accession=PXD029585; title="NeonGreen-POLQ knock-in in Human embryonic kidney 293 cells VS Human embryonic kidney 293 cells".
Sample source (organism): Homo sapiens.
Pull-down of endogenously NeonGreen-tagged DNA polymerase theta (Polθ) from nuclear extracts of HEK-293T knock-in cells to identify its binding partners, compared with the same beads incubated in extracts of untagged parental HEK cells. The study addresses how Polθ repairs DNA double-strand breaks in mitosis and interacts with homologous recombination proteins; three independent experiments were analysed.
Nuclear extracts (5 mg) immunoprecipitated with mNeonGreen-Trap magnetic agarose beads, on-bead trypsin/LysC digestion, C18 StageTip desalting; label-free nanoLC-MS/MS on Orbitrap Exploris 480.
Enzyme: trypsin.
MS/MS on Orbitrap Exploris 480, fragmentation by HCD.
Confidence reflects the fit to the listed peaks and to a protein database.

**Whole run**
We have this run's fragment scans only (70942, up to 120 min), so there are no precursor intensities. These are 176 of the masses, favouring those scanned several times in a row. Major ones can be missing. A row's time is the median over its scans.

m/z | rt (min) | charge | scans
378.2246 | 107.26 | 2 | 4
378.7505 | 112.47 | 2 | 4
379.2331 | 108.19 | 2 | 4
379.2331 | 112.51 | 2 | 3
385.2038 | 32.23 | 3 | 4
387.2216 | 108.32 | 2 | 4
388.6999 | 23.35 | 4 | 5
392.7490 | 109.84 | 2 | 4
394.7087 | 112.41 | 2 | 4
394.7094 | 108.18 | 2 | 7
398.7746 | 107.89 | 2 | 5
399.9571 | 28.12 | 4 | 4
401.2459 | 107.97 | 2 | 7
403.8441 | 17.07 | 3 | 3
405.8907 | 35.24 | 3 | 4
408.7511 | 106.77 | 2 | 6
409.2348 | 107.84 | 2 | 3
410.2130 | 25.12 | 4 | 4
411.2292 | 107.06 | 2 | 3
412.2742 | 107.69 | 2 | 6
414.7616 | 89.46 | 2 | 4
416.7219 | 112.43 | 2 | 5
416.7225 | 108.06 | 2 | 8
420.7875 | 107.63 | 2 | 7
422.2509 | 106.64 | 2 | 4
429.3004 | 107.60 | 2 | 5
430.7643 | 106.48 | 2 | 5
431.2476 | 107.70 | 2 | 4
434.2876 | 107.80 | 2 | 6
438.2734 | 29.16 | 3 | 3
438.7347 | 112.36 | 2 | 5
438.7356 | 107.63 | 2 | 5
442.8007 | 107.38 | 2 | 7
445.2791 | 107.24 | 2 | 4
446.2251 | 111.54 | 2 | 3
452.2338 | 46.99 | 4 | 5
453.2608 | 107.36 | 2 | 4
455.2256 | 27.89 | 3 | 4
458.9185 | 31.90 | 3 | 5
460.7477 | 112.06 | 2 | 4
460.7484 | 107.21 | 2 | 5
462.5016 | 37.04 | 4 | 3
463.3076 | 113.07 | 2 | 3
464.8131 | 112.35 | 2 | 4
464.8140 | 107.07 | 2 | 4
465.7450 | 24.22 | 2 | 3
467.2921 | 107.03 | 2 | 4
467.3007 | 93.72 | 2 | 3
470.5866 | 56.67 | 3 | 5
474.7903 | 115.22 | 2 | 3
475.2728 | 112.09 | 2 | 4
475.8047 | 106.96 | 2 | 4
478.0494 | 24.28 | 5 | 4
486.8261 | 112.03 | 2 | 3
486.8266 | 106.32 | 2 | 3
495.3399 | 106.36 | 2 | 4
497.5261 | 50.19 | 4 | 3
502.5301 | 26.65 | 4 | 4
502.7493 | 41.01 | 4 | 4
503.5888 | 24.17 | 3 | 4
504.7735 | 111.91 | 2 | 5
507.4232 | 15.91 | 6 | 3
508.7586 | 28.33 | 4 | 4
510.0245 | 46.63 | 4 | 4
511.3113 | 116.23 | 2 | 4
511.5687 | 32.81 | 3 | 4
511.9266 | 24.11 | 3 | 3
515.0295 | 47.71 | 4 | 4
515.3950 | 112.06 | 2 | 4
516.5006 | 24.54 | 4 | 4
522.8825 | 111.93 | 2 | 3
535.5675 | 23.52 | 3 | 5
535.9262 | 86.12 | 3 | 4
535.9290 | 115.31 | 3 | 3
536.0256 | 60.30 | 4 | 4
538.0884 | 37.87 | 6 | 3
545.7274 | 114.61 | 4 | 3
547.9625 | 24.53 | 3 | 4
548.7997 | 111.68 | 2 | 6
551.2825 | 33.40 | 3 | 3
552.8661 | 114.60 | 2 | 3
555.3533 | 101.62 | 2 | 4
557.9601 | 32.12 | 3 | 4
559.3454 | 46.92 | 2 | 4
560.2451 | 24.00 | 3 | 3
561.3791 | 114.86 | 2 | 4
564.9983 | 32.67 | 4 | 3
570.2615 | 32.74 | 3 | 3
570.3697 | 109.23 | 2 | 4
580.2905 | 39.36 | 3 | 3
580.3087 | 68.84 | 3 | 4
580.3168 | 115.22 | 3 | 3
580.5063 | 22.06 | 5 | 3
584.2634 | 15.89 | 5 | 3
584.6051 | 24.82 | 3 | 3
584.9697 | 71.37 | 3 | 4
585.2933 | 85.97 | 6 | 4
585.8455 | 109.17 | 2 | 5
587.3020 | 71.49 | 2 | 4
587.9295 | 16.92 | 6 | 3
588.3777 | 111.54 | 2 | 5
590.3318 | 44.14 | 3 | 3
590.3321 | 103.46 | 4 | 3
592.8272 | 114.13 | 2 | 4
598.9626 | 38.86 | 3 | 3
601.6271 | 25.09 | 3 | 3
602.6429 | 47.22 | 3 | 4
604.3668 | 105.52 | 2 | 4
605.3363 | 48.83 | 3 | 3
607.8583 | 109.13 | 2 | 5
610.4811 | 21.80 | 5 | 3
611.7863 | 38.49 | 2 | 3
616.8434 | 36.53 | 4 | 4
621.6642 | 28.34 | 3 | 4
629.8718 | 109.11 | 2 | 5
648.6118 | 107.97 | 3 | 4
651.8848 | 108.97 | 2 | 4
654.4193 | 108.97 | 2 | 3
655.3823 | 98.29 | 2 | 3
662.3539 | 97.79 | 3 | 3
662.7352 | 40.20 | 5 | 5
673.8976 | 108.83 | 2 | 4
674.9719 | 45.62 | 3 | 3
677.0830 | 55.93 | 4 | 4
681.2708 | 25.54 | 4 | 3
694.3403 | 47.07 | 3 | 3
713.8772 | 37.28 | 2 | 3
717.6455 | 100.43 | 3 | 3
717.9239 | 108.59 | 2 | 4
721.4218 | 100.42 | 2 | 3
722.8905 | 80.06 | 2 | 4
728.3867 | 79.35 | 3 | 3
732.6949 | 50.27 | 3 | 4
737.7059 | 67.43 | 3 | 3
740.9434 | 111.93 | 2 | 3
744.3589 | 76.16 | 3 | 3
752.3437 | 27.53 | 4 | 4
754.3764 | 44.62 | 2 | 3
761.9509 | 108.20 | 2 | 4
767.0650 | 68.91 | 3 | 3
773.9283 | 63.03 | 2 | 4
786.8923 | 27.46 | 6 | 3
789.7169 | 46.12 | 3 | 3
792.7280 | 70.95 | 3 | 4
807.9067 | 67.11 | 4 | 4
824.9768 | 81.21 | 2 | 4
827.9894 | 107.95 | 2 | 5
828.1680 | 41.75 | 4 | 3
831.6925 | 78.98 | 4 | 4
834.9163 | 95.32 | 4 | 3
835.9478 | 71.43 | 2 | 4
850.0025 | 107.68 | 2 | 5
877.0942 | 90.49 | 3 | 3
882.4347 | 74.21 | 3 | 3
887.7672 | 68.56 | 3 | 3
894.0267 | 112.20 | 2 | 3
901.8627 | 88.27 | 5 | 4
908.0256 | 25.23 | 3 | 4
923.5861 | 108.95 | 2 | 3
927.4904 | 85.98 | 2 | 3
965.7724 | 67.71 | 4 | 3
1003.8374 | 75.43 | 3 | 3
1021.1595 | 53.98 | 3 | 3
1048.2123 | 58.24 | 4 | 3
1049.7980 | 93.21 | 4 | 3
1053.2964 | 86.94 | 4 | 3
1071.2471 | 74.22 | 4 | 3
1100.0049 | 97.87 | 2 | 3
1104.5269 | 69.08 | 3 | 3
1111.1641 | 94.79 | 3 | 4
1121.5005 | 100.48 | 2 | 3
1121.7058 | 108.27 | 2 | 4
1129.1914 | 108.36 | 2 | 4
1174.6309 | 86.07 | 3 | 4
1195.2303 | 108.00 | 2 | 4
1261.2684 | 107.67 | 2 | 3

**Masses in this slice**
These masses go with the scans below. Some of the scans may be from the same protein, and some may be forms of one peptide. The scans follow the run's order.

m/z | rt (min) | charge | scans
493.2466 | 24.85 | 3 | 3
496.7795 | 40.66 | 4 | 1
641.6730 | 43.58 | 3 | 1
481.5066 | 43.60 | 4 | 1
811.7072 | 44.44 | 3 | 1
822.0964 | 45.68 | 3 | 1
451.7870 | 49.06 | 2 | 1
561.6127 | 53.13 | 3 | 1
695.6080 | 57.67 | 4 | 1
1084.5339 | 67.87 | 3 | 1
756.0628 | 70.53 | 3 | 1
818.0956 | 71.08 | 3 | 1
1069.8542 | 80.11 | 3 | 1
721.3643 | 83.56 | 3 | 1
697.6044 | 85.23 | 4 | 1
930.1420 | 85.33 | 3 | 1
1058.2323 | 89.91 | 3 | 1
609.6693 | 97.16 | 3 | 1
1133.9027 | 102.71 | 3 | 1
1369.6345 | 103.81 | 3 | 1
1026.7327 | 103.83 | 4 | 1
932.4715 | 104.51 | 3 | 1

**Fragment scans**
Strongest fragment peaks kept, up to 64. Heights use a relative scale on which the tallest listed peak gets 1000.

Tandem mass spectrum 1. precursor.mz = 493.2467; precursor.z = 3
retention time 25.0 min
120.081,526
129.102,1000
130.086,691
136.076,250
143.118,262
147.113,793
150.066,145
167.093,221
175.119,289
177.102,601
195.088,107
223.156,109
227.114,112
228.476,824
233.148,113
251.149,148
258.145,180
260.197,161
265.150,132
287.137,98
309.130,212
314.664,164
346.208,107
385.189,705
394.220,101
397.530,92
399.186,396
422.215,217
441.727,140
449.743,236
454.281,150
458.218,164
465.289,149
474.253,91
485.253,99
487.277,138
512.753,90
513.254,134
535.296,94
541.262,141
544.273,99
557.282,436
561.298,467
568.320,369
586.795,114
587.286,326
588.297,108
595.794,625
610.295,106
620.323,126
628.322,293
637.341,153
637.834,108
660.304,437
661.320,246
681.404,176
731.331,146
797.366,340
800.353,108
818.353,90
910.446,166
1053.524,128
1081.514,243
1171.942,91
Peak identities: 147.113 (y1 +K); 346.208 (y3 +AQ); 561.298 (y5 +SQ); 458.218 (b4); 557.282 (b5 +V); 628.322 (b6 +A); 314.664 (b6++); 731.331 (b7 +C); 129.102 (y1-H2O); 130.086 (y1-NH3); 258.145 (y2-NH3); 544.273 (y5-NH3); 394.220 (b4-CH4SO); 800.353 (b8-H2O)
Peptide call: M[Oxidation]RPGVACSVSQAQK
Confidence: near certain
Next best: none
From: Large ribosomal subunit protein uL6 (RPL9, P32969)

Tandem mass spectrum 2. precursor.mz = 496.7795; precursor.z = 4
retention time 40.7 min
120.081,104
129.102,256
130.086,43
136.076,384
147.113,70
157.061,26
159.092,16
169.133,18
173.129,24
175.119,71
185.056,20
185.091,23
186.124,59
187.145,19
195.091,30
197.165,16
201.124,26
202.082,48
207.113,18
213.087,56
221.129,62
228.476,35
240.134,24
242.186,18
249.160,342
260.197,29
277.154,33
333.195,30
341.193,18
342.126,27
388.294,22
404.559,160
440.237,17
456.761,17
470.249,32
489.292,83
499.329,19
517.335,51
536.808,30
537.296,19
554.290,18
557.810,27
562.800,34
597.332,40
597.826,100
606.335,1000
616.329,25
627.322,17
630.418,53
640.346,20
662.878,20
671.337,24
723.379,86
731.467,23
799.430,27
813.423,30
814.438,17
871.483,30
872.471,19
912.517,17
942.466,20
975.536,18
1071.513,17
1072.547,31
Peak identities: 147.113 (y1 +K); 260.197 (y2 +L); 388.294 (y3 +K); 517.335 (y4 +E); 630.418 (y5 +I); 129.102 (y1-H2O); 130.086 (y1-NH3); 242.186 (y2-H2O); 499.329 (y4-H2O); 186.124 (a2)
Peptide call: VNELKLDDNEALIEKLK
Confidence: very likely
Next best: none
From: Signal recognition particle subunit SRP54 (SRP54, P61011)

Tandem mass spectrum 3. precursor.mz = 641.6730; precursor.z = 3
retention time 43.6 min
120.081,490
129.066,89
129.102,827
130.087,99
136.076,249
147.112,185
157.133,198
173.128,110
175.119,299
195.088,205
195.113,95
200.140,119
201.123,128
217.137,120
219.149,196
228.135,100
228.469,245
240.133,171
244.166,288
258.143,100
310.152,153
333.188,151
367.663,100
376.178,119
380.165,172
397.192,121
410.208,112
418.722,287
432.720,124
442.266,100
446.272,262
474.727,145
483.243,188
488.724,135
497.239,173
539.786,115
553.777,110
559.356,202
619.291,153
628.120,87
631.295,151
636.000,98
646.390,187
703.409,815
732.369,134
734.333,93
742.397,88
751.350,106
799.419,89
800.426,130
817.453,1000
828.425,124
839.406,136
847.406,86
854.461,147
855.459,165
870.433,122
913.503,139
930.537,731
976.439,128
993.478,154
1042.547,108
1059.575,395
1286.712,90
Peak identities: 175.119 (y1 +R); 333.188 (y3 +SA); 446.272 (y4 +L); 559.356 (y5 +I); 646.390 (y6 +S); 703.409 (y7 +G); 817.453 (y8 +N); 930.537 (y9 +L); 1059.575 (y10 +E); 1286.712 (y12 +NL); 195.088 (b2 +HG); 380.165 (b4 +AN); 751.350 (b7 +KEN); 376.178 (b7++); 432.720 (b8++ +L); 993.478 (b9 +E); 497.239 (b9++); 800.426 (y8-NH3); 913.503 (y9-NH3); 1042.547 (y10-NH3); 619.291 (b6-H2O); 310.152 (b6-H2O++); 367.663 (b7-NH3++); 847.406 (b8-NH3); 488.724 (b9-NH3++); 636.000 (parent-NH3+++); 129.066 (int GA); 173.128 (int SI-CO); 200.140 (int NL-CO); 201.123 (int SI); 228.135 (int NL); 240.133 (int KE-H2O); 258.143 (int KE)
Peptide call: HGANKENLELNGSILSAR
Confidence: near certain
Next best: none
From: a variant or close relative of Protein regulator of cytokinesis 1 (PRC1, O43663)

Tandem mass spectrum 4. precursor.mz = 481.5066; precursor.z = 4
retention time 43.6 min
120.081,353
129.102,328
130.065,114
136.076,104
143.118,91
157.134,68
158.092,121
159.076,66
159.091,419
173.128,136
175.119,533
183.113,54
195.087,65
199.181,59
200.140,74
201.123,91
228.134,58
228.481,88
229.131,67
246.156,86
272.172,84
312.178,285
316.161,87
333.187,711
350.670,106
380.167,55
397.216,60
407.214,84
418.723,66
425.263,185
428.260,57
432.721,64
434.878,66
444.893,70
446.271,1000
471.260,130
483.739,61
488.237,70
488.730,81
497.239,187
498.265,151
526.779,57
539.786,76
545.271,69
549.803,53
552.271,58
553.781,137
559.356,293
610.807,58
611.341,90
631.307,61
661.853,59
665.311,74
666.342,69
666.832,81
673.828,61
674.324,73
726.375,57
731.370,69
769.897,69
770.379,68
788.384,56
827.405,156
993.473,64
The same neutral mass as scan 3, at another charge and at about the same time. Recurring here: that scan's b4, b8++, b9, b9++, y1, y3, y4 and y5.
Peak identities: 175.119 (y1 +R); 246.156 (y2 +A); 333.187 (y3 +S); 446.271 (y4 +L); 559.356 (y5 +I); 195.087 (b2 +HG); 380.167 (b4 +AN); 432.721 (b8++); 993.473 (b9 +E); 497.239 (b9++); 553.781 (b10++ +L); 610.807 (b11++ +N); 158.092 (y1-NH3); 229.131 (y2-NH3); 316.161 (y3-NH3); 428.260 (y4-H2O); 488.237 (b9-H2O++); 488.730 (b9-NH3++); 545.271 (b10-NH3++); 673.828 (b13-H2O++); 674.324 (b13-NH3++); 159.076 (int SA); 173.128 (int SI-CO); 183.113 (int SI-H2O); 200.140 (int NL-CO); 201.123 (int SI); 228.134 (int NL)
Peptide call: HGANKENLELNGSILSAR
Confidence: near certain
Next best: none
From: a variant or close relative of Protein regulator of cytokinesis 1 (PRC1, O43663)

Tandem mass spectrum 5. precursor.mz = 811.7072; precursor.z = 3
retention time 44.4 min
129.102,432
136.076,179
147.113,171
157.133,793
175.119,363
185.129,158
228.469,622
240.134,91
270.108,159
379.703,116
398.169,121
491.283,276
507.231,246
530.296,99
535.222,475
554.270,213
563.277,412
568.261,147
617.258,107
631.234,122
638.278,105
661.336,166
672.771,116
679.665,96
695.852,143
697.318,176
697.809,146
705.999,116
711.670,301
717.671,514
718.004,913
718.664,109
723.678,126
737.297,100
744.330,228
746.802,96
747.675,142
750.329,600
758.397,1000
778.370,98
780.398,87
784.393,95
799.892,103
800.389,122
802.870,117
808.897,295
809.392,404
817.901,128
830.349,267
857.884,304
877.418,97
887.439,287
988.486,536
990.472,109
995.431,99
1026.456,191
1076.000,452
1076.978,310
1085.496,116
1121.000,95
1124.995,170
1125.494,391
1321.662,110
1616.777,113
Peak identities: no ion series assigned
Peptide call: unidentified

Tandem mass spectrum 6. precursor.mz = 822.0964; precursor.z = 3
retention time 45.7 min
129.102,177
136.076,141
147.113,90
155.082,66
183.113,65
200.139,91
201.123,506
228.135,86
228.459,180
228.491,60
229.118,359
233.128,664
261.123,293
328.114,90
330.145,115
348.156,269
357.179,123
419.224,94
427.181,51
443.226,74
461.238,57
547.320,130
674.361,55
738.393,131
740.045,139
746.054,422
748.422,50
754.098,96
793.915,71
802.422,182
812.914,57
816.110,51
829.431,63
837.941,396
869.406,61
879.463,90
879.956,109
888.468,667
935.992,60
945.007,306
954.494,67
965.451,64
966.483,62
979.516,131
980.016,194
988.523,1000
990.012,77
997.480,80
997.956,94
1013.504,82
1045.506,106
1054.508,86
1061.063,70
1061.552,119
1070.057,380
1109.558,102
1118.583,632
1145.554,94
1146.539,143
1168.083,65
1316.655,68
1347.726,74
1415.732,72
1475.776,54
Peak identities: 147.113 (y1 +K); 419.224 (y4 +SNA); 547.320 (y5 +K); 1347.726 (y12); 674.361 (y12++); 1475.776 (y13 +Q); 738.393 (y13++); 802.422 (y14++ +Q); 837.941 (y15++ +A); 888.468 (y16++ +T); 945.007 (y17++ +L); 988.523 (y18++ +S); 1070.057 (y19++ +Y); 1118.583 (y20++ +P); 746.054 (y20+++); 229.118 (b2 +VE); 129.102 (y1-H2O); 200.139 (y2-H2O); 793.915 (y14-NH3++); 829.431 (y15-NH3++); 879.463 (y16-H2O++); 879.956 (y16-NH3++); 979.516 (y18-H2O++); 980.016 (y18-NH3++); 201.123 (a2); 233.128 (int PY-CO); 261.123 (int PY); 330.145 (int PYS-H2O); 348.156 (int PYS); 461.238 (int PYSL); 136.076 (Y immonium)
Peptide call: VEPYSLTAQQSSLIREDKSNAK
Confidence: near certain
Next best: none
From: E3 ubiquitin-protein ligase UHRF1 (UHRF1, Q96T88)

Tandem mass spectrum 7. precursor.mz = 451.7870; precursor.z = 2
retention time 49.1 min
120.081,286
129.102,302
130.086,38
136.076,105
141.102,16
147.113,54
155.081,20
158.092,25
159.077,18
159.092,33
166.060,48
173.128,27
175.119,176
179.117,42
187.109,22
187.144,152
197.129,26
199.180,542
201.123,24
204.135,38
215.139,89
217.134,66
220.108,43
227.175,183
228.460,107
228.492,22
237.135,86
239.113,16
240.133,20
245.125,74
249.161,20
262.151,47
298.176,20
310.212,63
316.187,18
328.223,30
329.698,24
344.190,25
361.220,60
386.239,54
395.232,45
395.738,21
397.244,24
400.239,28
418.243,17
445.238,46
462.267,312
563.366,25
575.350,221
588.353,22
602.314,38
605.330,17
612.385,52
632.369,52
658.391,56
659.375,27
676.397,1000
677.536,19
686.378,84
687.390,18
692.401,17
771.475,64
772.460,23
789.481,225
Peak identities: 175.119 (y1 +R); 262.151 (y2 +S); 361.220 (y3 +V); 462.267 (y4 +T); 575.350 (y5 +I); 676.397 (y6 +T); 789.481 (y7 +L); 227.175 (b2 +IL); 328.223 (b3 +T); 158.092 (y1-NH3); 245.125 (y2-NH3); 344.190 (y3-NH3); 445.238 (y4-NH3); 658.391 (y6-H2O); 659.375 (y6-NH3); 329.698 (y6-H2O++); 771.475 (y7-H2O); 772.460 (y7-NH3); 386.239 (y7-H2O++); 310.212 (b3-H2O); 199.180 (a2); 173.128 (int TV-CO); 187.109 (int VS); 187.144 (int LT-CO); 197.129 (int LT-H2O); 201.123 (int TV); 215.139 (int LT); 298.176 (int TIT-H2O); 316.187 (int TIT)
Peptide call: ILTITVSR
Confidence: near certain
Next best: none
From: PWWP domain-containing protein 2A (PWWP2A, Q96N64)

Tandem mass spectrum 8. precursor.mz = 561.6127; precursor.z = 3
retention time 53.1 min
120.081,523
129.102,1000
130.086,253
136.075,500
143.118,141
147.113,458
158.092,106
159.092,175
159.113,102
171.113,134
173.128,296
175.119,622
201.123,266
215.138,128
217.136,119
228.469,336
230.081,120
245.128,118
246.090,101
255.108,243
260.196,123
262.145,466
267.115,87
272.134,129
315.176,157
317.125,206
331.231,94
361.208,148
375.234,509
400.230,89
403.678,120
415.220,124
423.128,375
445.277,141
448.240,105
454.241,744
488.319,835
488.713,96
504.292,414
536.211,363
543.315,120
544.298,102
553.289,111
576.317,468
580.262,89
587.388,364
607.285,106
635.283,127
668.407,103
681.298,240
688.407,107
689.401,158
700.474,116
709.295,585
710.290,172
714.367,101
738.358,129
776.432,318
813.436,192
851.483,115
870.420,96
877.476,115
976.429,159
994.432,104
Peak identities: 147.113 (y1 +K); 260.196 (y2 +I); 331.231 (y3 +A); 445.277 (y4 +N); 576.317 (y5 +M); 689.401 (y6 +I); 776.432 (y7 +S); 877.476 (y8 +T); 709.295 (b5); 403.678 (b6++ +P); 994.432 (b8 +TS); 129.102 (y1-H2O); 130.086 (y1-NH3); 488.713 (b8-H2O++); 267.115 (a2); 681.298 (a5); 317.125 (int MNA); 136.075 (Y immonium)
Peptide call: MYREEPTSIMNAIK
Confidence: near certain
Next best: none
From: PWWP domain-containing protein 2A (PWWP2A, Q96N64)

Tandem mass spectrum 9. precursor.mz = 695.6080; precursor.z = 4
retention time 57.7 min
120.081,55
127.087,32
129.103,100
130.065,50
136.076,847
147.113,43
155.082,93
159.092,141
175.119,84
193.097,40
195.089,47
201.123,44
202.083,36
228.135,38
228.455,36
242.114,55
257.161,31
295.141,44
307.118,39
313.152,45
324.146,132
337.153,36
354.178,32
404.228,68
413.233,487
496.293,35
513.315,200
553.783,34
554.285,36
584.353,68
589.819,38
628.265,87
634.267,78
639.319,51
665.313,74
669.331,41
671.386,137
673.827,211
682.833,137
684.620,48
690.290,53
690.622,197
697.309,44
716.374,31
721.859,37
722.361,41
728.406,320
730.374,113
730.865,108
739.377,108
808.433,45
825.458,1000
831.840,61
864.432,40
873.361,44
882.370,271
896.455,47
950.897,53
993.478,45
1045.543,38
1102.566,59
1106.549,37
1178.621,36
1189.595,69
Peak identities: 175.119 (y1 +R); 513.315 (y4 +PLQ); 257.161 (y4++); 584.353 (y5 +A); 671.386 (y6 +S); 728.406 (y7 +G); 825.458 (y8 +P); 413.233 (y8++); 1045.543 (y10 +GY); 1102.566 (y11 +G); 1189.595 (y12 +S); 195.089 (b2 +HG); 864.432 (b8); 993.478 (b9 +E); 553.783 (b10++ +L); 639.319 (b12++ +NG); 682.833 (b13++ +S); 739.377 (b14++ +I); 896.455 (b18++); 496.293 (y4-NH3); 808.433 (y8-NH3); 404.228 (y8-H2O++); 673.827 (b13-H2O++); 730.374 (b14-H2O++); 730.865 (b14-NH3++); 127.087 (int PG-CO); 155.082 (int PG); 201.123 (int SI); 202.083 (int SGG); 228.135 (int NL); 242.114 (int PGS); 313.152 (int PGSA); 136.076 (Y immonium); 554.285 (b10++ M+1)
Peptide call: HGANKENLELNGSILSGGYPGSAPLQR
Confidence: near certain
Next best: none
From: Protein regulator of cytokinesis 1 (PRC1, O43663)

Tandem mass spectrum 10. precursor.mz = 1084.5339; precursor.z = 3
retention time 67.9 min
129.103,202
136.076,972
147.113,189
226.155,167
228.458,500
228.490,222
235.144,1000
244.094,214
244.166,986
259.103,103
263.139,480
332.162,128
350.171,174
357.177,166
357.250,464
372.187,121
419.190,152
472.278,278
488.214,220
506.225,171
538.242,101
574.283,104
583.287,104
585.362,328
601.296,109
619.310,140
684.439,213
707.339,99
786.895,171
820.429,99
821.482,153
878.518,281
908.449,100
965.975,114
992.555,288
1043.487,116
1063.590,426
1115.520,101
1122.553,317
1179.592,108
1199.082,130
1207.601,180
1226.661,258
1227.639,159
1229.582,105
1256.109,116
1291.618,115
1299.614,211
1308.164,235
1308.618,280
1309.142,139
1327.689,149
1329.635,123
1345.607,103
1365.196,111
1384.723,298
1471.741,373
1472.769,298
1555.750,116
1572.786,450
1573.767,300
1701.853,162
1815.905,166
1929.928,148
Peak identities: 147.113 (y1 +K); 244.166 (y2 +P); 357.250 (y3 +L); 472.278 (y4 +D); 585.362 (y5 +I); 684.439 (y6 +V); 821.482 (y7 +H); 878.518 (y8 +G); 992.555 (y9 +N); 1063.590 (y10 +A); 1226.661 (y11 +Y); 1327.689 (y12 +T); 1384.723 (y13 +G); 1471.741 (y14 +S); 1572.786 (y15 +T); 786.895 (y15++); 1701.853 (y16 +E); 1815.905 (y17 +N); 908.449 (y17++); 1929.928 (y18 +N); 1122.553 (y21++ +SNL); 1207.601 (y23++ +GL); 263.139 (b2 +VY); 350.171 (b3 +S); 129.103 (y1-H2O); 226.155 (y2-H2O); 1555.750 (y15-NH3); 1199.082 (y23-NH3++); 1256.109 (y24-NH3++); 1299.614 (y25-NH3++); 332.162 (b3-H2O); 419.190 (b4-H2O); 506.225 (b5-H2O); 619.310 (b6-H2O); 235.144 (a2); 244.094 (int NE); 259.103 (int SNG); 372.187 (int ISNG); 136.076 (Y immonium)
Peptide call: VYSSSISNGLSNLNNETSGTYANGHVIDLPK
Confidence: near certain
Next best: none
From: Nuclear receptor ROR-beta (RORB, Q92753)

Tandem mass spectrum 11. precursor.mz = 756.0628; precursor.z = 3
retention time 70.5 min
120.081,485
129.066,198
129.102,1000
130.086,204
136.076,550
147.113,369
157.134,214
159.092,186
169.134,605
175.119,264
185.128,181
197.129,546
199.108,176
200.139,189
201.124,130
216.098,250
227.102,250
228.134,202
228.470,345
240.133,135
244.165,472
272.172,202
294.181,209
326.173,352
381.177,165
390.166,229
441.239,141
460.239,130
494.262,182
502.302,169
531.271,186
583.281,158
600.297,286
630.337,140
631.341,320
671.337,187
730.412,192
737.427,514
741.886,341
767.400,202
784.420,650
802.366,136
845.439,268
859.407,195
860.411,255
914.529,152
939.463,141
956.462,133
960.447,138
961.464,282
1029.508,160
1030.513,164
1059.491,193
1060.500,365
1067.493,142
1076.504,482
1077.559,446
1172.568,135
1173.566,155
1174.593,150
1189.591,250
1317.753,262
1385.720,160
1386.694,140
Peak identities: 147.113 (y1 +K); 502.302 (y4 +NLQ); 631.341 (y5 +E); 730.412 (y6 +V); 845.439 (y7 +D); 1076.504 (y9 +CQ); 1189.591 (y10 +I); 1385.720 (y12 +PV); 741.886 (y13++ +P); 185.128 (b2 +AL); 671.337 (b6); 784.420 (b7 +L); 441.239 (b8++ +P); 129.102 (y1-H2O); 130.086 (y1-NH3); 956.462 (y8-NH3); 1172.568 (y10-NH3); 767.400 (b7-NH3); 157.134 (a2); 294.181 (int PPV); 1173.566 (y10-NH3 M+1)
Peptide call: ALKDENLPPVICQDVENLQK
Confidence: near certain
Next best: none
From: Nucleoporin p58/p45 (NUP58, Q9BVL2)

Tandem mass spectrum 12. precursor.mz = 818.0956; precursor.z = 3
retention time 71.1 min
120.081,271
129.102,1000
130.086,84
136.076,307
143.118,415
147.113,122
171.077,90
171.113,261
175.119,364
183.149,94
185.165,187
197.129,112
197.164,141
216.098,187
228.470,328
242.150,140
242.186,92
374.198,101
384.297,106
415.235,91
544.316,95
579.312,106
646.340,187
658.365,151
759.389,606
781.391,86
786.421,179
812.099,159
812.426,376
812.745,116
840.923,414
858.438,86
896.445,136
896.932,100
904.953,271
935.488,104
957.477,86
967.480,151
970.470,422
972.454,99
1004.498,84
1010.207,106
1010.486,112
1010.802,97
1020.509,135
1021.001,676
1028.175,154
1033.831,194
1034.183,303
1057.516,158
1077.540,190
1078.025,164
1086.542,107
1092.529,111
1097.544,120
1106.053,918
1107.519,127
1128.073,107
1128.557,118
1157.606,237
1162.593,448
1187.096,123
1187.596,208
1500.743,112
Peak identities: 175.119 (y1 +R); 415.235 (y7++); 646.340 (y11++); 759.389 (y13++ +PE); 840.923 (y14++ +Y); 904.953 (y15++ +Q); 970.470 (y16++ +M); 1021.001 (y17++ +T); 1077.540 (y18++ +L); 1106.053 (y19++ +G); 1162.593 (y20++ +L); 242.186 (b2 +KL); 935.488 (b8); 1500.743 (y13-NH3); 896.445 (y15-NH3++); 1097.544 (y19-NH3++); 812.099 (parent-H2O+++); 812.426 (parent-NH3+++); 143.118 (int LG-CO); 171.113 (int LG); 136.076 (Y immonium)
Peptide call: KLGLTMQYPEGYLEALANRER
Confidence: near certain
Next best: none
From: E3 ubiquitin-protein ligase UHRF1 (UHRF1, Q96T88)

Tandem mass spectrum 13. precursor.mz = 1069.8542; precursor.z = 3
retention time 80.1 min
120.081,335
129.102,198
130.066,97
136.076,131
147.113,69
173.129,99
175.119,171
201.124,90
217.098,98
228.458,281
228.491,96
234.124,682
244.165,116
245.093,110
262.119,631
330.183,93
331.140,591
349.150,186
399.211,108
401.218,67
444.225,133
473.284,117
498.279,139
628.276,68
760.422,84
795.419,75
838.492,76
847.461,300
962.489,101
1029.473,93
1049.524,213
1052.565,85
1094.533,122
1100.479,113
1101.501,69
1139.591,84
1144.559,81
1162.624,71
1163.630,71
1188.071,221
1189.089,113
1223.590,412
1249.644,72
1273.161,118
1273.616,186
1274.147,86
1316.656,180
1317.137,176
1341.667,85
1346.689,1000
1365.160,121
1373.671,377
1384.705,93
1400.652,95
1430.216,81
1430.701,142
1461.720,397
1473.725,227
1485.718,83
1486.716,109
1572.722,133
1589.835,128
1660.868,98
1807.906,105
Peak identities: 175.119 (y1 +R); 473.284 (y4 +GLQ); 760.422 (y7 +STV); 847.461 (y8 +S); 962.489 (y9 +D); 1049.524 (y10 +S); 1162.624 (y11 +L); 1249.644 (y12 +S); 1346.689 (y13 +P); 1461.720 (y14 +D); 1589.835 (y15 +K); 795.419 (y15++); 1660.868 (y16 +A); 1807.906 (y17 +F); 1144.559 (y21++); 1188.071 (y22++ +S); 1223.590 (y23++ +A); 1316.656 (y25++ +SV); 1373.671 (y26++ +N); 1430.216 (y27++ +I); 1473.725 (y28++ +S); 262.119 (b2 +NF); 349.150 (b3 +S); 1400.652 (b13); 1365.160 (y26-NH3++); 245.093 (b2-NH3); 331.140 (b3-H2O); 444.225 (b4-H2O); 234.124 (a2); 173.129 (int SI-CO); 201.124 (int SI); 120.081 (F immonium); 136.076 (Y immonium); 1163.630 (y11 M+1)
Peptide call: NFSINSVASTYSEFAKDPSLSDSSTVGLQR
Confidence: near certain
Next best: none
From: Protein regulator of cytokinesis 1 (PRC1, O43663)

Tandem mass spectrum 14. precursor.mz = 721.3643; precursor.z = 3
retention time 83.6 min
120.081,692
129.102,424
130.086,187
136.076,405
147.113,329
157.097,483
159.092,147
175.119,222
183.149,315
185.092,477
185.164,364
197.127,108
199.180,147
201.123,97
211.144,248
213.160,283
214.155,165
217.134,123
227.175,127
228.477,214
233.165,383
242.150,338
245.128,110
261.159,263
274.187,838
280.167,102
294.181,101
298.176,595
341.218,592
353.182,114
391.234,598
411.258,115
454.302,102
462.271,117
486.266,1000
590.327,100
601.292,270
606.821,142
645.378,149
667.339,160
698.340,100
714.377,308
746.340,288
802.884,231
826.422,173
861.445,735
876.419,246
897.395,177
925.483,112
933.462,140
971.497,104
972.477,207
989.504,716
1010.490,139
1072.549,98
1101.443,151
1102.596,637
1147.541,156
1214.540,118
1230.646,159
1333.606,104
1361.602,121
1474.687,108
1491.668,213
Peak identities: 147.113 (y1 +K); 294.181 (y2 +F); 391.234 (y3 +P); 667.339 (y5 +FE); 897.395 (y7 +DD); 1010.490 (y8 +I); 1147.541 (y9 +H); 1333.606 (y11 +GE); 1491.668 (y13 +GT); 746.340 (y13++); 802.884 (y14++ +I); 876.419 (y15++ +F); 989.504 (y17++ +II); 185.092 (b2 +SP); 298.176 (b3 +I); 411.258 (b4 +I); 129.102 (y1-H2O); 130.086 (y1-NH3); 280.167 (b3-H2O); 157.097 (a2); 120.081 (F immonium)
Peptide call: SPIIFIGTGEHIDDFEPFK
Confidence: near certain
Next best: none
From: Signal recognition particle subunit SRP54 (SRP54, P61011)

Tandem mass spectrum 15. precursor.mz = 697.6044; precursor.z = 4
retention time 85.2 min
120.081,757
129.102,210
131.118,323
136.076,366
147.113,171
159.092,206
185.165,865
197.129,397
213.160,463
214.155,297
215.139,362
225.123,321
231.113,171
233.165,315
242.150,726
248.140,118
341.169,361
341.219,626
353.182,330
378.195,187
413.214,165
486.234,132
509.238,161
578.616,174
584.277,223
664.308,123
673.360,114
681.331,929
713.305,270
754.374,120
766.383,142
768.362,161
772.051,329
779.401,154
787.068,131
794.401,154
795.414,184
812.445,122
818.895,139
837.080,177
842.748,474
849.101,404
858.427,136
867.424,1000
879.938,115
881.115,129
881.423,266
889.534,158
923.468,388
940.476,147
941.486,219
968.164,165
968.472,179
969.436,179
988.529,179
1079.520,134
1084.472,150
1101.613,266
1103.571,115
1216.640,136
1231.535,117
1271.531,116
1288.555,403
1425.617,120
Peak identities: 147.113 (y1 +K); 378.195 (y4 +SGS); 509.238 (y5 +M); 794.401 (y8 +ATI); 754.374 (y14++); 818.895 (y15++ +E); 867.424 (y16++ +P); 578.616 (y16+++); 787.068 (y21+++); 849.101 (y22+++ +W); 941.486 (b7); 129.102 (y1-H2O); 353.182 (y7-H2O++); 681.331 (y13-NH3++); 858.427 (y16-H2O++); 225.123 (b2-H2O); 795.414 (b6-H2O); 923.468 (b7-H2O); 215.139 (a2); 242.150 (int AVA); 159.092 (W immonium)
Peptide call: ELWDRLQIPEEEREAVATIMSGSK
Confidence: very likely
Next best: none
From: Protein regulator of cytokinesis 1 (PRC1, O43663)

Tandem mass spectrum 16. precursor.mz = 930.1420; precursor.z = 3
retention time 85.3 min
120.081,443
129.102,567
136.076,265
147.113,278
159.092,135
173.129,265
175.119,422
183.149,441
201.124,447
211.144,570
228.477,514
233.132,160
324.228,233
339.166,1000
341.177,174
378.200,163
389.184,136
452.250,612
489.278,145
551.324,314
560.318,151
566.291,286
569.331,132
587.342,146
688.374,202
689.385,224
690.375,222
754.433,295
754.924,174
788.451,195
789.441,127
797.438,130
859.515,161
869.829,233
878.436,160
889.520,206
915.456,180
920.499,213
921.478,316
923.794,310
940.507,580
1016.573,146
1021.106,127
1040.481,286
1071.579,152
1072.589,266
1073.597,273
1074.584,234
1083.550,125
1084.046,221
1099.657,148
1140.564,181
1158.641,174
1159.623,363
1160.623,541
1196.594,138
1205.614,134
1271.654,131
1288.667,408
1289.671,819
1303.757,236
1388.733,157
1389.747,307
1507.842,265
Peak identities: 147.113 (y1 +K); 378.200 (y4 +SGS); 1083.550 (b18++); 1205.614 (b20++ +IM); 129.102 (y1-H2O); 915.456 (y17-NH3++); 1196.594 (b20-H2O++); 923.794 (parent-H2O+++); 159.092 (W immonium); 1084.046 (b18++ M+1)
Peptide call: ELWDRLQIPEEEREAVATIMSGSK at M+1
Confidence: toss-up
Next best: PDLQLQDRYEEIDLETGILESRR, long shot
From: Protein regulator of cytokinesis 1 (PRC1, O43663), if the peptide is right

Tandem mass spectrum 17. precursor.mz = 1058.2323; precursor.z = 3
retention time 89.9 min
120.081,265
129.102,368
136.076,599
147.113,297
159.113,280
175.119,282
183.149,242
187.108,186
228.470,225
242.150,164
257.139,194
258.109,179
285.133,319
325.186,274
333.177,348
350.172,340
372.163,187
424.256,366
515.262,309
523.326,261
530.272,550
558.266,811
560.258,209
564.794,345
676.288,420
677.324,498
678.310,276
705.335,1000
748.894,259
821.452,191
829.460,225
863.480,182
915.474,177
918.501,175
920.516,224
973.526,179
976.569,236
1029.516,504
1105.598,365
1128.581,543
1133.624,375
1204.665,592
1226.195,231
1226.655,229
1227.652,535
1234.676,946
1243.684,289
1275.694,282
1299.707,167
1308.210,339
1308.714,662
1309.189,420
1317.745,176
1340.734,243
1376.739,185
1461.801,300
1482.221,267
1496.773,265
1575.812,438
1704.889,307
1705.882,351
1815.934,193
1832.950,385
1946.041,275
Peak identities: 147.113 (y1 +K); 333.177 (y3 +GE); 863.480 (y7); 1105.598 (y9 +EI); 1204.665 (y10 +V); 1317.745 (y11 +L); 1461.801 (y13 +GS); 1704.889 (y15 +EN); 1832.950 (y16 +Q); 1946.041 (y17 +I); 973.526 (y17++); 1234.676 (y22++); 1308.210 (y23++ +F); 1376.739 (y24++ +H); 187.108 (b2 +SV); 350.172 (b3 +Y); 558.266 (b5 +AH); 705.335 (b6 +F); 915.474 (b8 +PI); 1029.516 (b9 +N); 515.262 (b9++); 1128.581 (b10 +V); 564.794 (b10++); 1227.652 (b11 +V); 1340.734 (b12 +I); 129.102 (y1-H2O); 1815.934 (y16-NH3); 1299.707 (y23-NH3++); 159.113 (a2); 530.272 (a5); 242.150 (int IQ); 257.139 (int HF-CO); 258.109 (int QE); 285.133 (int HF); 325.186 (int PIN); 424.256 (int PINV); 523.326 (int PINVV); 120.081 (F immonium); 136.076 (Y immonium); 1308.714 (y23++ M+1); 1705.882 (y15 M+1)
Peptide call: SVYAHFPINVVIQENGSLVEIRNFLGEK
Confidence: near certain
Next best: none
From: Large ribosomal subunit protein uL6 (RPL9, P32969)

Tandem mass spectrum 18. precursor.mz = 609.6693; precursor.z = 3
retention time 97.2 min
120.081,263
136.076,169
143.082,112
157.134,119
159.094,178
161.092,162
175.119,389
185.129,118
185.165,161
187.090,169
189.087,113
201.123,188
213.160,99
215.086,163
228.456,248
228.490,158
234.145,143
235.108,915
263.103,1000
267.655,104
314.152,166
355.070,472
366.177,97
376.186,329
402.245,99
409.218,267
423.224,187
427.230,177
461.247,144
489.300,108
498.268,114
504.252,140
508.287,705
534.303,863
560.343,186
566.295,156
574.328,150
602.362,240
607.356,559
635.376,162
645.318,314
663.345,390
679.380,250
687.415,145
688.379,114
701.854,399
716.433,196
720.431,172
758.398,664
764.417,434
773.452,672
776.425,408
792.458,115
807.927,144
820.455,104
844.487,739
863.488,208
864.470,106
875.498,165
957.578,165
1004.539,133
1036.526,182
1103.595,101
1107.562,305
Peak identities: 175.119 (y1 +R); 409.218 (y3 +SF); 508.287 (y4 +V); 607.356 (y5 +V); 720.431 (y6 +L); 864.470 (y15++); 201.123 (b2 +VT); 566.295 (b5 +LDH); 679.380 (b6 +I); 792.458 (b7 +I); 461.247 (b8++ +E); 1036.526 (b9 +D); 1107.562 (b10 +A); 773.452 (y7-H2O); 366.177 (int LDH); 120.081 (F immonium)
Peptide call: VTLDHIIEDALVVSFR
Confidence: near certain
Next best: none
From: PWWP domain-containing protein 2A (PWWP2A, Q96N64)
Probably co-isolated: DFLAGGVAAAISK (2+, m/z 610.34): 234.145 (y2); 263.103 (b2); 376.186 (b3); 489.300 (y5); 560.343 (y6); 716.433 (y8); 844.487 (y10); 957.578 (y11)

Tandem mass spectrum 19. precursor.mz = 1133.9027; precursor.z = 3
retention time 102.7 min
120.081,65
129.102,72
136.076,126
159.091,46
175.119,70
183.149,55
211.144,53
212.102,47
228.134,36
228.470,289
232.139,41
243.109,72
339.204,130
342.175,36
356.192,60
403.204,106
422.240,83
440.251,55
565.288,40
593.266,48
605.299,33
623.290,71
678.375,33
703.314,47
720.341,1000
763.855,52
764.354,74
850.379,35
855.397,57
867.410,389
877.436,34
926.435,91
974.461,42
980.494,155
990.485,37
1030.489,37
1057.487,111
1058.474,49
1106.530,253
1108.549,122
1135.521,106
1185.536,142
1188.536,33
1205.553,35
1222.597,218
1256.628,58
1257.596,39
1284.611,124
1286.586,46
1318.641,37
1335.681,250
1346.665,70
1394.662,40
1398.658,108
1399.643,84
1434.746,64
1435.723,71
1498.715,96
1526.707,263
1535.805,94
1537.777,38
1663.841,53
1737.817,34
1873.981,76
Peak identities: 175.119 (y1 +R); 232.139 (y2 +G); 403.204 (y4 +GN); 623.290 (y6 +GY); 720.341 (y7 +P); 867.410 (y8 +F); 980.494 (y9 +L); 1108.549 (y10 +Q); 1222.597 (y11 +N); 1335.681 (y12 +L); 1434.746 (y13 +V); 1535.805 (y14 +T); 1663.841 (y15 +Q); 1873.981 (y17 +PL); 605.299 (b5); 855.397 (b7 +SY); 926.435 (b8 +A); 1057.487 (b9 +M); 1185.536 (b10 +Q); 593.266 (b10++); 1284.611 (b11 +V); 1398.658 (b12 +N); 1526.707 (b13 +Q); 763.855 (b13++); 703.314 (y7-NH3); 850.379 (y8-NH3); 1205.553 (y11-NH3); 1318.641 (y12-NH3); 974.461 (b17-H2O++); 1498.715 (a13); 183.149 (int PL-CO); 211.144 (int PL); 228.134 (int QV); 243.109 (int NQ); 339.204 (int QPL); 342.175 (int QVN); 356.192 (int LNQ); 440.251 (int PLQT); 120.081 (F immonium); 136.076 (Y immonium); 764.354 (b13++ M+1)
Peptide call: YDLGRSYAMQVNQPLQTVLNQLFPGYGNGR
Confidence: near certain
Next best: none
From: E3 ubiquitin-protein ligase UHRF1 (UHRF1, Q96T88)

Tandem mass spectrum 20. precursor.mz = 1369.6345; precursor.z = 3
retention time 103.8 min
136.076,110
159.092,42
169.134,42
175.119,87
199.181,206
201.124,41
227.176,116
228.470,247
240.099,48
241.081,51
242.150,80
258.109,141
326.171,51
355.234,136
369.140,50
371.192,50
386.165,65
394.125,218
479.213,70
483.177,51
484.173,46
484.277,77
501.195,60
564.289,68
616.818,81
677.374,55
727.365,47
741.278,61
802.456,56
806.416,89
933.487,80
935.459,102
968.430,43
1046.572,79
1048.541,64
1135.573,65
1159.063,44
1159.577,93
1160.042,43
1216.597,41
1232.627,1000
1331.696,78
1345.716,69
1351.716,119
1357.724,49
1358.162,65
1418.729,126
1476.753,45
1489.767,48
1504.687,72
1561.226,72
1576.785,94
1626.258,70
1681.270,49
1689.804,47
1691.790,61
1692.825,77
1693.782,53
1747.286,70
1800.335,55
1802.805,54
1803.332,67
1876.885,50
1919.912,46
Peak identities: 175.119 (y1 +R); 564.289 (y4 +NQF); 677.374 (y5 +L); 806.416 (y6 +E); 935.459 (y7 +E); 1048.541 (y8 +L); 1135.573 (y9 +S); 1232.627 (y10 +P); 616.818 (y10++); 1331.696 (y11 +V); 1418.729 (y12 +S); 1489.767 (y13 +A); 1576.785 (y14 +S); 1159.063 (y20++); 1626.258 (y28++); 227.176 (b2 +LL); 355.234 (b3 +Q); 484.277 (b4 +E); 727.365 (b6 +QD); 1803.332 (y31-H2O++); 968.430 (b8-NH3); 199.181 (a2); 201.124 (int SL); 240.099 (int QE-H2O); 242.150 (int LQ); 258.109 (int QE); 371.192 (int LQE); 386.165 (int QEQ); 501.195 (int QEQD); 136.076 (Y immonium)
Peptide call: LLQEQDQ[Deamidated]ELCEILCMPHYDIDSASVPSLEELNQFR
Confidence: likely
Next best: LLQEQDQELCEILCMPHYDIDSASVPSLEELNQFR at M+1, long shot; LLQEQ[Deamidated]DQELCEILCMPHYDIDSASVPSLEELNQFR, long shot
From: Protein regulator of cytokinesis 1 (PRC1, O43663)

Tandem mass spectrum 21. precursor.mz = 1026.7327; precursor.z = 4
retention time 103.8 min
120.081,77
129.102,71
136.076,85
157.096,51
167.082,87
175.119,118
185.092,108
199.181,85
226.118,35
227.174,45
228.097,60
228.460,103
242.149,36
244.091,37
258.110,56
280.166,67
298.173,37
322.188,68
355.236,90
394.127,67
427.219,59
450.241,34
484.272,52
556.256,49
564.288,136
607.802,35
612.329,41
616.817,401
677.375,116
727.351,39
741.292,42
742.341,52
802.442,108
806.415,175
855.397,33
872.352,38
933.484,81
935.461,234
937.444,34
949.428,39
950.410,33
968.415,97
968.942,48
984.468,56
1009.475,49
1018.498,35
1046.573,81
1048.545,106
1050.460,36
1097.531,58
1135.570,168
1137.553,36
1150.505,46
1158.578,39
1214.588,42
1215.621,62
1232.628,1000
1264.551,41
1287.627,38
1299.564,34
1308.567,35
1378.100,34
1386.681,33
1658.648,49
Peak identities: 175.119 (y1 +R); 322.188 (y2 +F); 450.241 (y3 +Q); 564.288 (y4 +N); 677.375 (y5 +L); 806.415 (y6 +E); 935.461 (y7 +E); 1048.545 (y8 +L); 1135.570 (y9 +S); 1232.628 (y10 +P); 616.817 (y10++); 227.174 (b2 +LL); 355.236 (b3 +Q); 484.272 (b4 +E); 612.329 (b5 +Q); 727.351 (b6 +D); 984.468 (b8 +QE); 1097.531 (b9 +L); 1150.505 (b19++); 1264.551 (b21++ +ID); 1215.621 (y10-NH3); 607.802 (y10-H2O++); 1214.588 (y21-H2O++); 1299.564 (b22-NH3++); 1378.100 (b24-H2O++); 199.181 (a2); 157.096 (int PS-CO); 167.082 (int PS-H2O); 185.092 (int PS); 242.149 (int LQ); 244.091 (int QD); 258.110 (int QE); 280.166 (int PSL-H2O); 298.173 (int PSL); 427.219 (int PSLE); 120.081 (F immonium); 136.076 (Y immonium)
Peptide call: LLQEQDQELCEILCM[Oxidation]PHYD[Dehydrated]IDSASVPSLEELNQFR
Confidence: long shot
Next best: LLQEQDQELCE[Dehydrated]ILCM[Oxidation]PHYDIDSASVPSLEELNQFR, long shot; LLQEQDQELCEILCM[Oxidation]PHYDID[Dehydrated]SASVPSLEELNQFR, long shot; LLQEQDQE[Dehydrated]LCEILCM[Oxidation]PHYDIDSASVPSLEELNQFR, long shot
From: Protein regulator of cytokinesis 1 (PRC1, O43663), if the peptide is right

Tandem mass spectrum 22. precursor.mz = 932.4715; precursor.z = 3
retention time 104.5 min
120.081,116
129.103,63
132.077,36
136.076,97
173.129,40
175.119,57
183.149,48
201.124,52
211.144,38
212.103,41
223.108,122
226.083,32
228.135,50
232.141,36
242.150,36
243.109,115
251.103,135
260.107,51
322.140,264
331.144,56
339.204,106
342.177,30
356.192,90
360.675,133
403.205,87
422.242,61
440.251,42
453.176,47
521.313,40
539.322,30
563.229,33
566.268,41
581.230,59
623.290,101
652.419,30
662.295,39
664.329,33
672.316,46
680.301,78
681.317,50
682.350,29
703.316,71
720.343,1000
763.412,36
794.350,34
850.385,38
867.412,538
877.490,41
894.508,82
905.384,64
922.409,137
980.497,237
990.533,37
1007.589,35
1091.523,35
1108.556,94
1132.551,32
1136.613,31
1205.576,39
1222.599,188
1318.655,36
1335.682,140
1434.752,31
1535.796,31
Relative to scan 19, this peptide measures about 604.29 Da lighter. Recurring here: scan 19's y7, y8, y9, y10, y11, y12, y13 and y14. Moved by the same mass: that scan's b7 to 251.103 (b2 here), b8 to 322.140 (b3 here), b11 to 680.301 (b6 here), b12 to 794.350 (b7 here), b13 to 922.409 (b8 here).
Peak identities: 175.119 (y1 +R); 232.141 (y2 +G); 403.205 (y4 +GN); 566.268 (y5 +Y); 623.290 (y6 +G); 720.343 (y7 +P); 360.675 (y7++); 867.412 (y8 +F); 980.497 (y9 +L); 1108.556 (y10 +Q); 1222.599 (y11 +N); 1335.682 (y12 +L); 1434.752 (y13 +V); 1535.796 (y14 +T); 251.103 (b2 +SY); 322.140 (b3 +A); 453.176 (b4 +M); 680.301 (b6 +QV); 794.350 (b7 +N); 922.409 (b8 +Q); 1132.551 (b10 +PL); 703.316 (y7-NH3); 850.385 (y8-NH3); 1091.523 (y10-NH3); 1205.576 (y11-NH3); 1318.655 (y12-NH3); 563.229 (b5-H2O); 662.295 (b6-H2O); 905.384 (b8-NH3); 223.108 (a2); 173.129 (int TV-CO); 183.149 (int PL-CO); 201.124 (int TV); 211.144 (int PL); 228.135 (int QV); 242.150 (int LQ); 243.109 (int NQ); 260.107 (int MQ); 331.144 (int AMQ); 339.204 (int QPL); 342.177 (int QVN); 356.192 (int LNQ); 440.251 (int PLQT); 539.322 (int PLQTV); 120.081 (F immonium); 136.076 (Y immonium)
Peptide call: SYAMQVNQPLQTVLNQLFPGYGNGR
Confidence: near certain
Next best: none
From: E3 ubiquitin-protein ligase UHRF1 (UHRF1, Q96T88)

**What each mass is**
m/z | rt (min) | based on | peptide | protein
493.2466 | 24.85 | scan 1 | M[Oxidation]RPGVACSVSQAQK | RPL9
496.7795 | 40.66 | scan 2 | VNELKLDDNEALIEKLK | SRP54
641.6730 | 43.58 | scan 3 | HGANKENLELNGSILSAR | a variant or close relative of PRC1
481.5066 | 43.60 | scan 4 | HGANKENLELNGSILSAR | a variant or close relative of PRC1
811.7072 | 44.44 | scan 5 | unknown | -
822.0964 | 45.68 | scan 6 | VEPYSLTAQQSSLIREDKSNAK | UHRF1
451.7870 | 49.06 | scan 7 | ILTITVSR | PWWP2A
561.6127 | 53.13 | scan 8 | MYREEPTSIMNAIK | PWWP2A
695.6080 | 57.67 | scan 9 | HGANKENLELNGSILSGGYPGSAPLQR | PRC1
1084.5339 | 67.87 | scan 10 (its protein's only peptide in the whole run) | VYSSSISNGLSNLNNETSGTYANGHVIDLPK | RORB (rests on one peptide)
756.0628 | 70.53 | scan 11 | ALKDENLPPVICQDVENLQK | NUP58
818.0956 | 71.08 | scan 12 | KLGLTMQYPEGYLEALANRER | UHRF1
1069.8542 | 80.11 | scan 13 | NFSINSVASTYSEFAKDPSLSDSSTVGLQR | PRC1
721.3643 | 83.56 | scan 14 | SPIIFIGTGEHIDDFEPFK | SRP54
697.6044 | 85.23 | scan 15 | ELWDRLQIPEEEREAVATIMSGSK | PRC1
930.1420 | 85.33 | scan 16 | ELWDRLQIPEEEREAVATIMSGSK at M+1 (only a guess) | PRC1, if the peptide is right
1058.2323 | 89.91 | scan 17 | SVYAHFPINVVIQENGSLVEIRNFLGEK | RPL9
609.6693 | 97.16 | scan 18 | VTLDHIIEDALVVSFR | PWWP2A
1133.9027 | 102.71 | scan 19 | YDLGRSYAMQVNQPLQTVLNQLFPGYGNGR | UHRF1
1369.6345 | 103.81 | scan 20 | LLQEQDQ[Deamidated]ELCEILCMPHYDIDSASVPSLEELNQFR (uncertain) | PRC1
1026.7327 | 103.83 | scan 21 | LLQEQDQELCEILCM[Oxidation]PHYD[Dehydrated]IDSASVPSLEELNQFR (only a guess) | PRC1, if the peptide is right
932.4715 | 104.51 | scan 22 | SYAMQVNQPLQTVLNQLFPGYGNGR | UHRF1

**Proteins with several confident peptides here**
- Scans 1 and 17: 2 peptides of Large ribosomal subunit protein uL6 (RPL9, P32969). These scans cover residues 94-121 and 128-141 of its 192 residues.
- Scans 2 and 14: 2 peptides of Signal recognition particle subunit SRP54 (SRP54, P61011). These scans cover residues 268-286 and 307-323 of its 504 residues.
- Scans 3, 4, 9, 13, 15 and 20: 5 peptides of Protein regulator of cytokinesis 1 (PRC1, O43663) or of its close relatives. Scans 16 and 21 may belong here too.
- Scans 6, 12, 19 and 22: 4 peptides of E3 ubiquitin-protein ligase UHRF1 (UHRF1, Q96T88). These scans cover residues 600-620, 671-692 and 764-793 of its 793 residues.
- Scans 7, 8 and 18: 3 peptides of PWWP domain-containing protein 2A (PWWP2A, Q96N64). These scans cover residues 164-179, 301-314 and 673-680 of its 755 residues.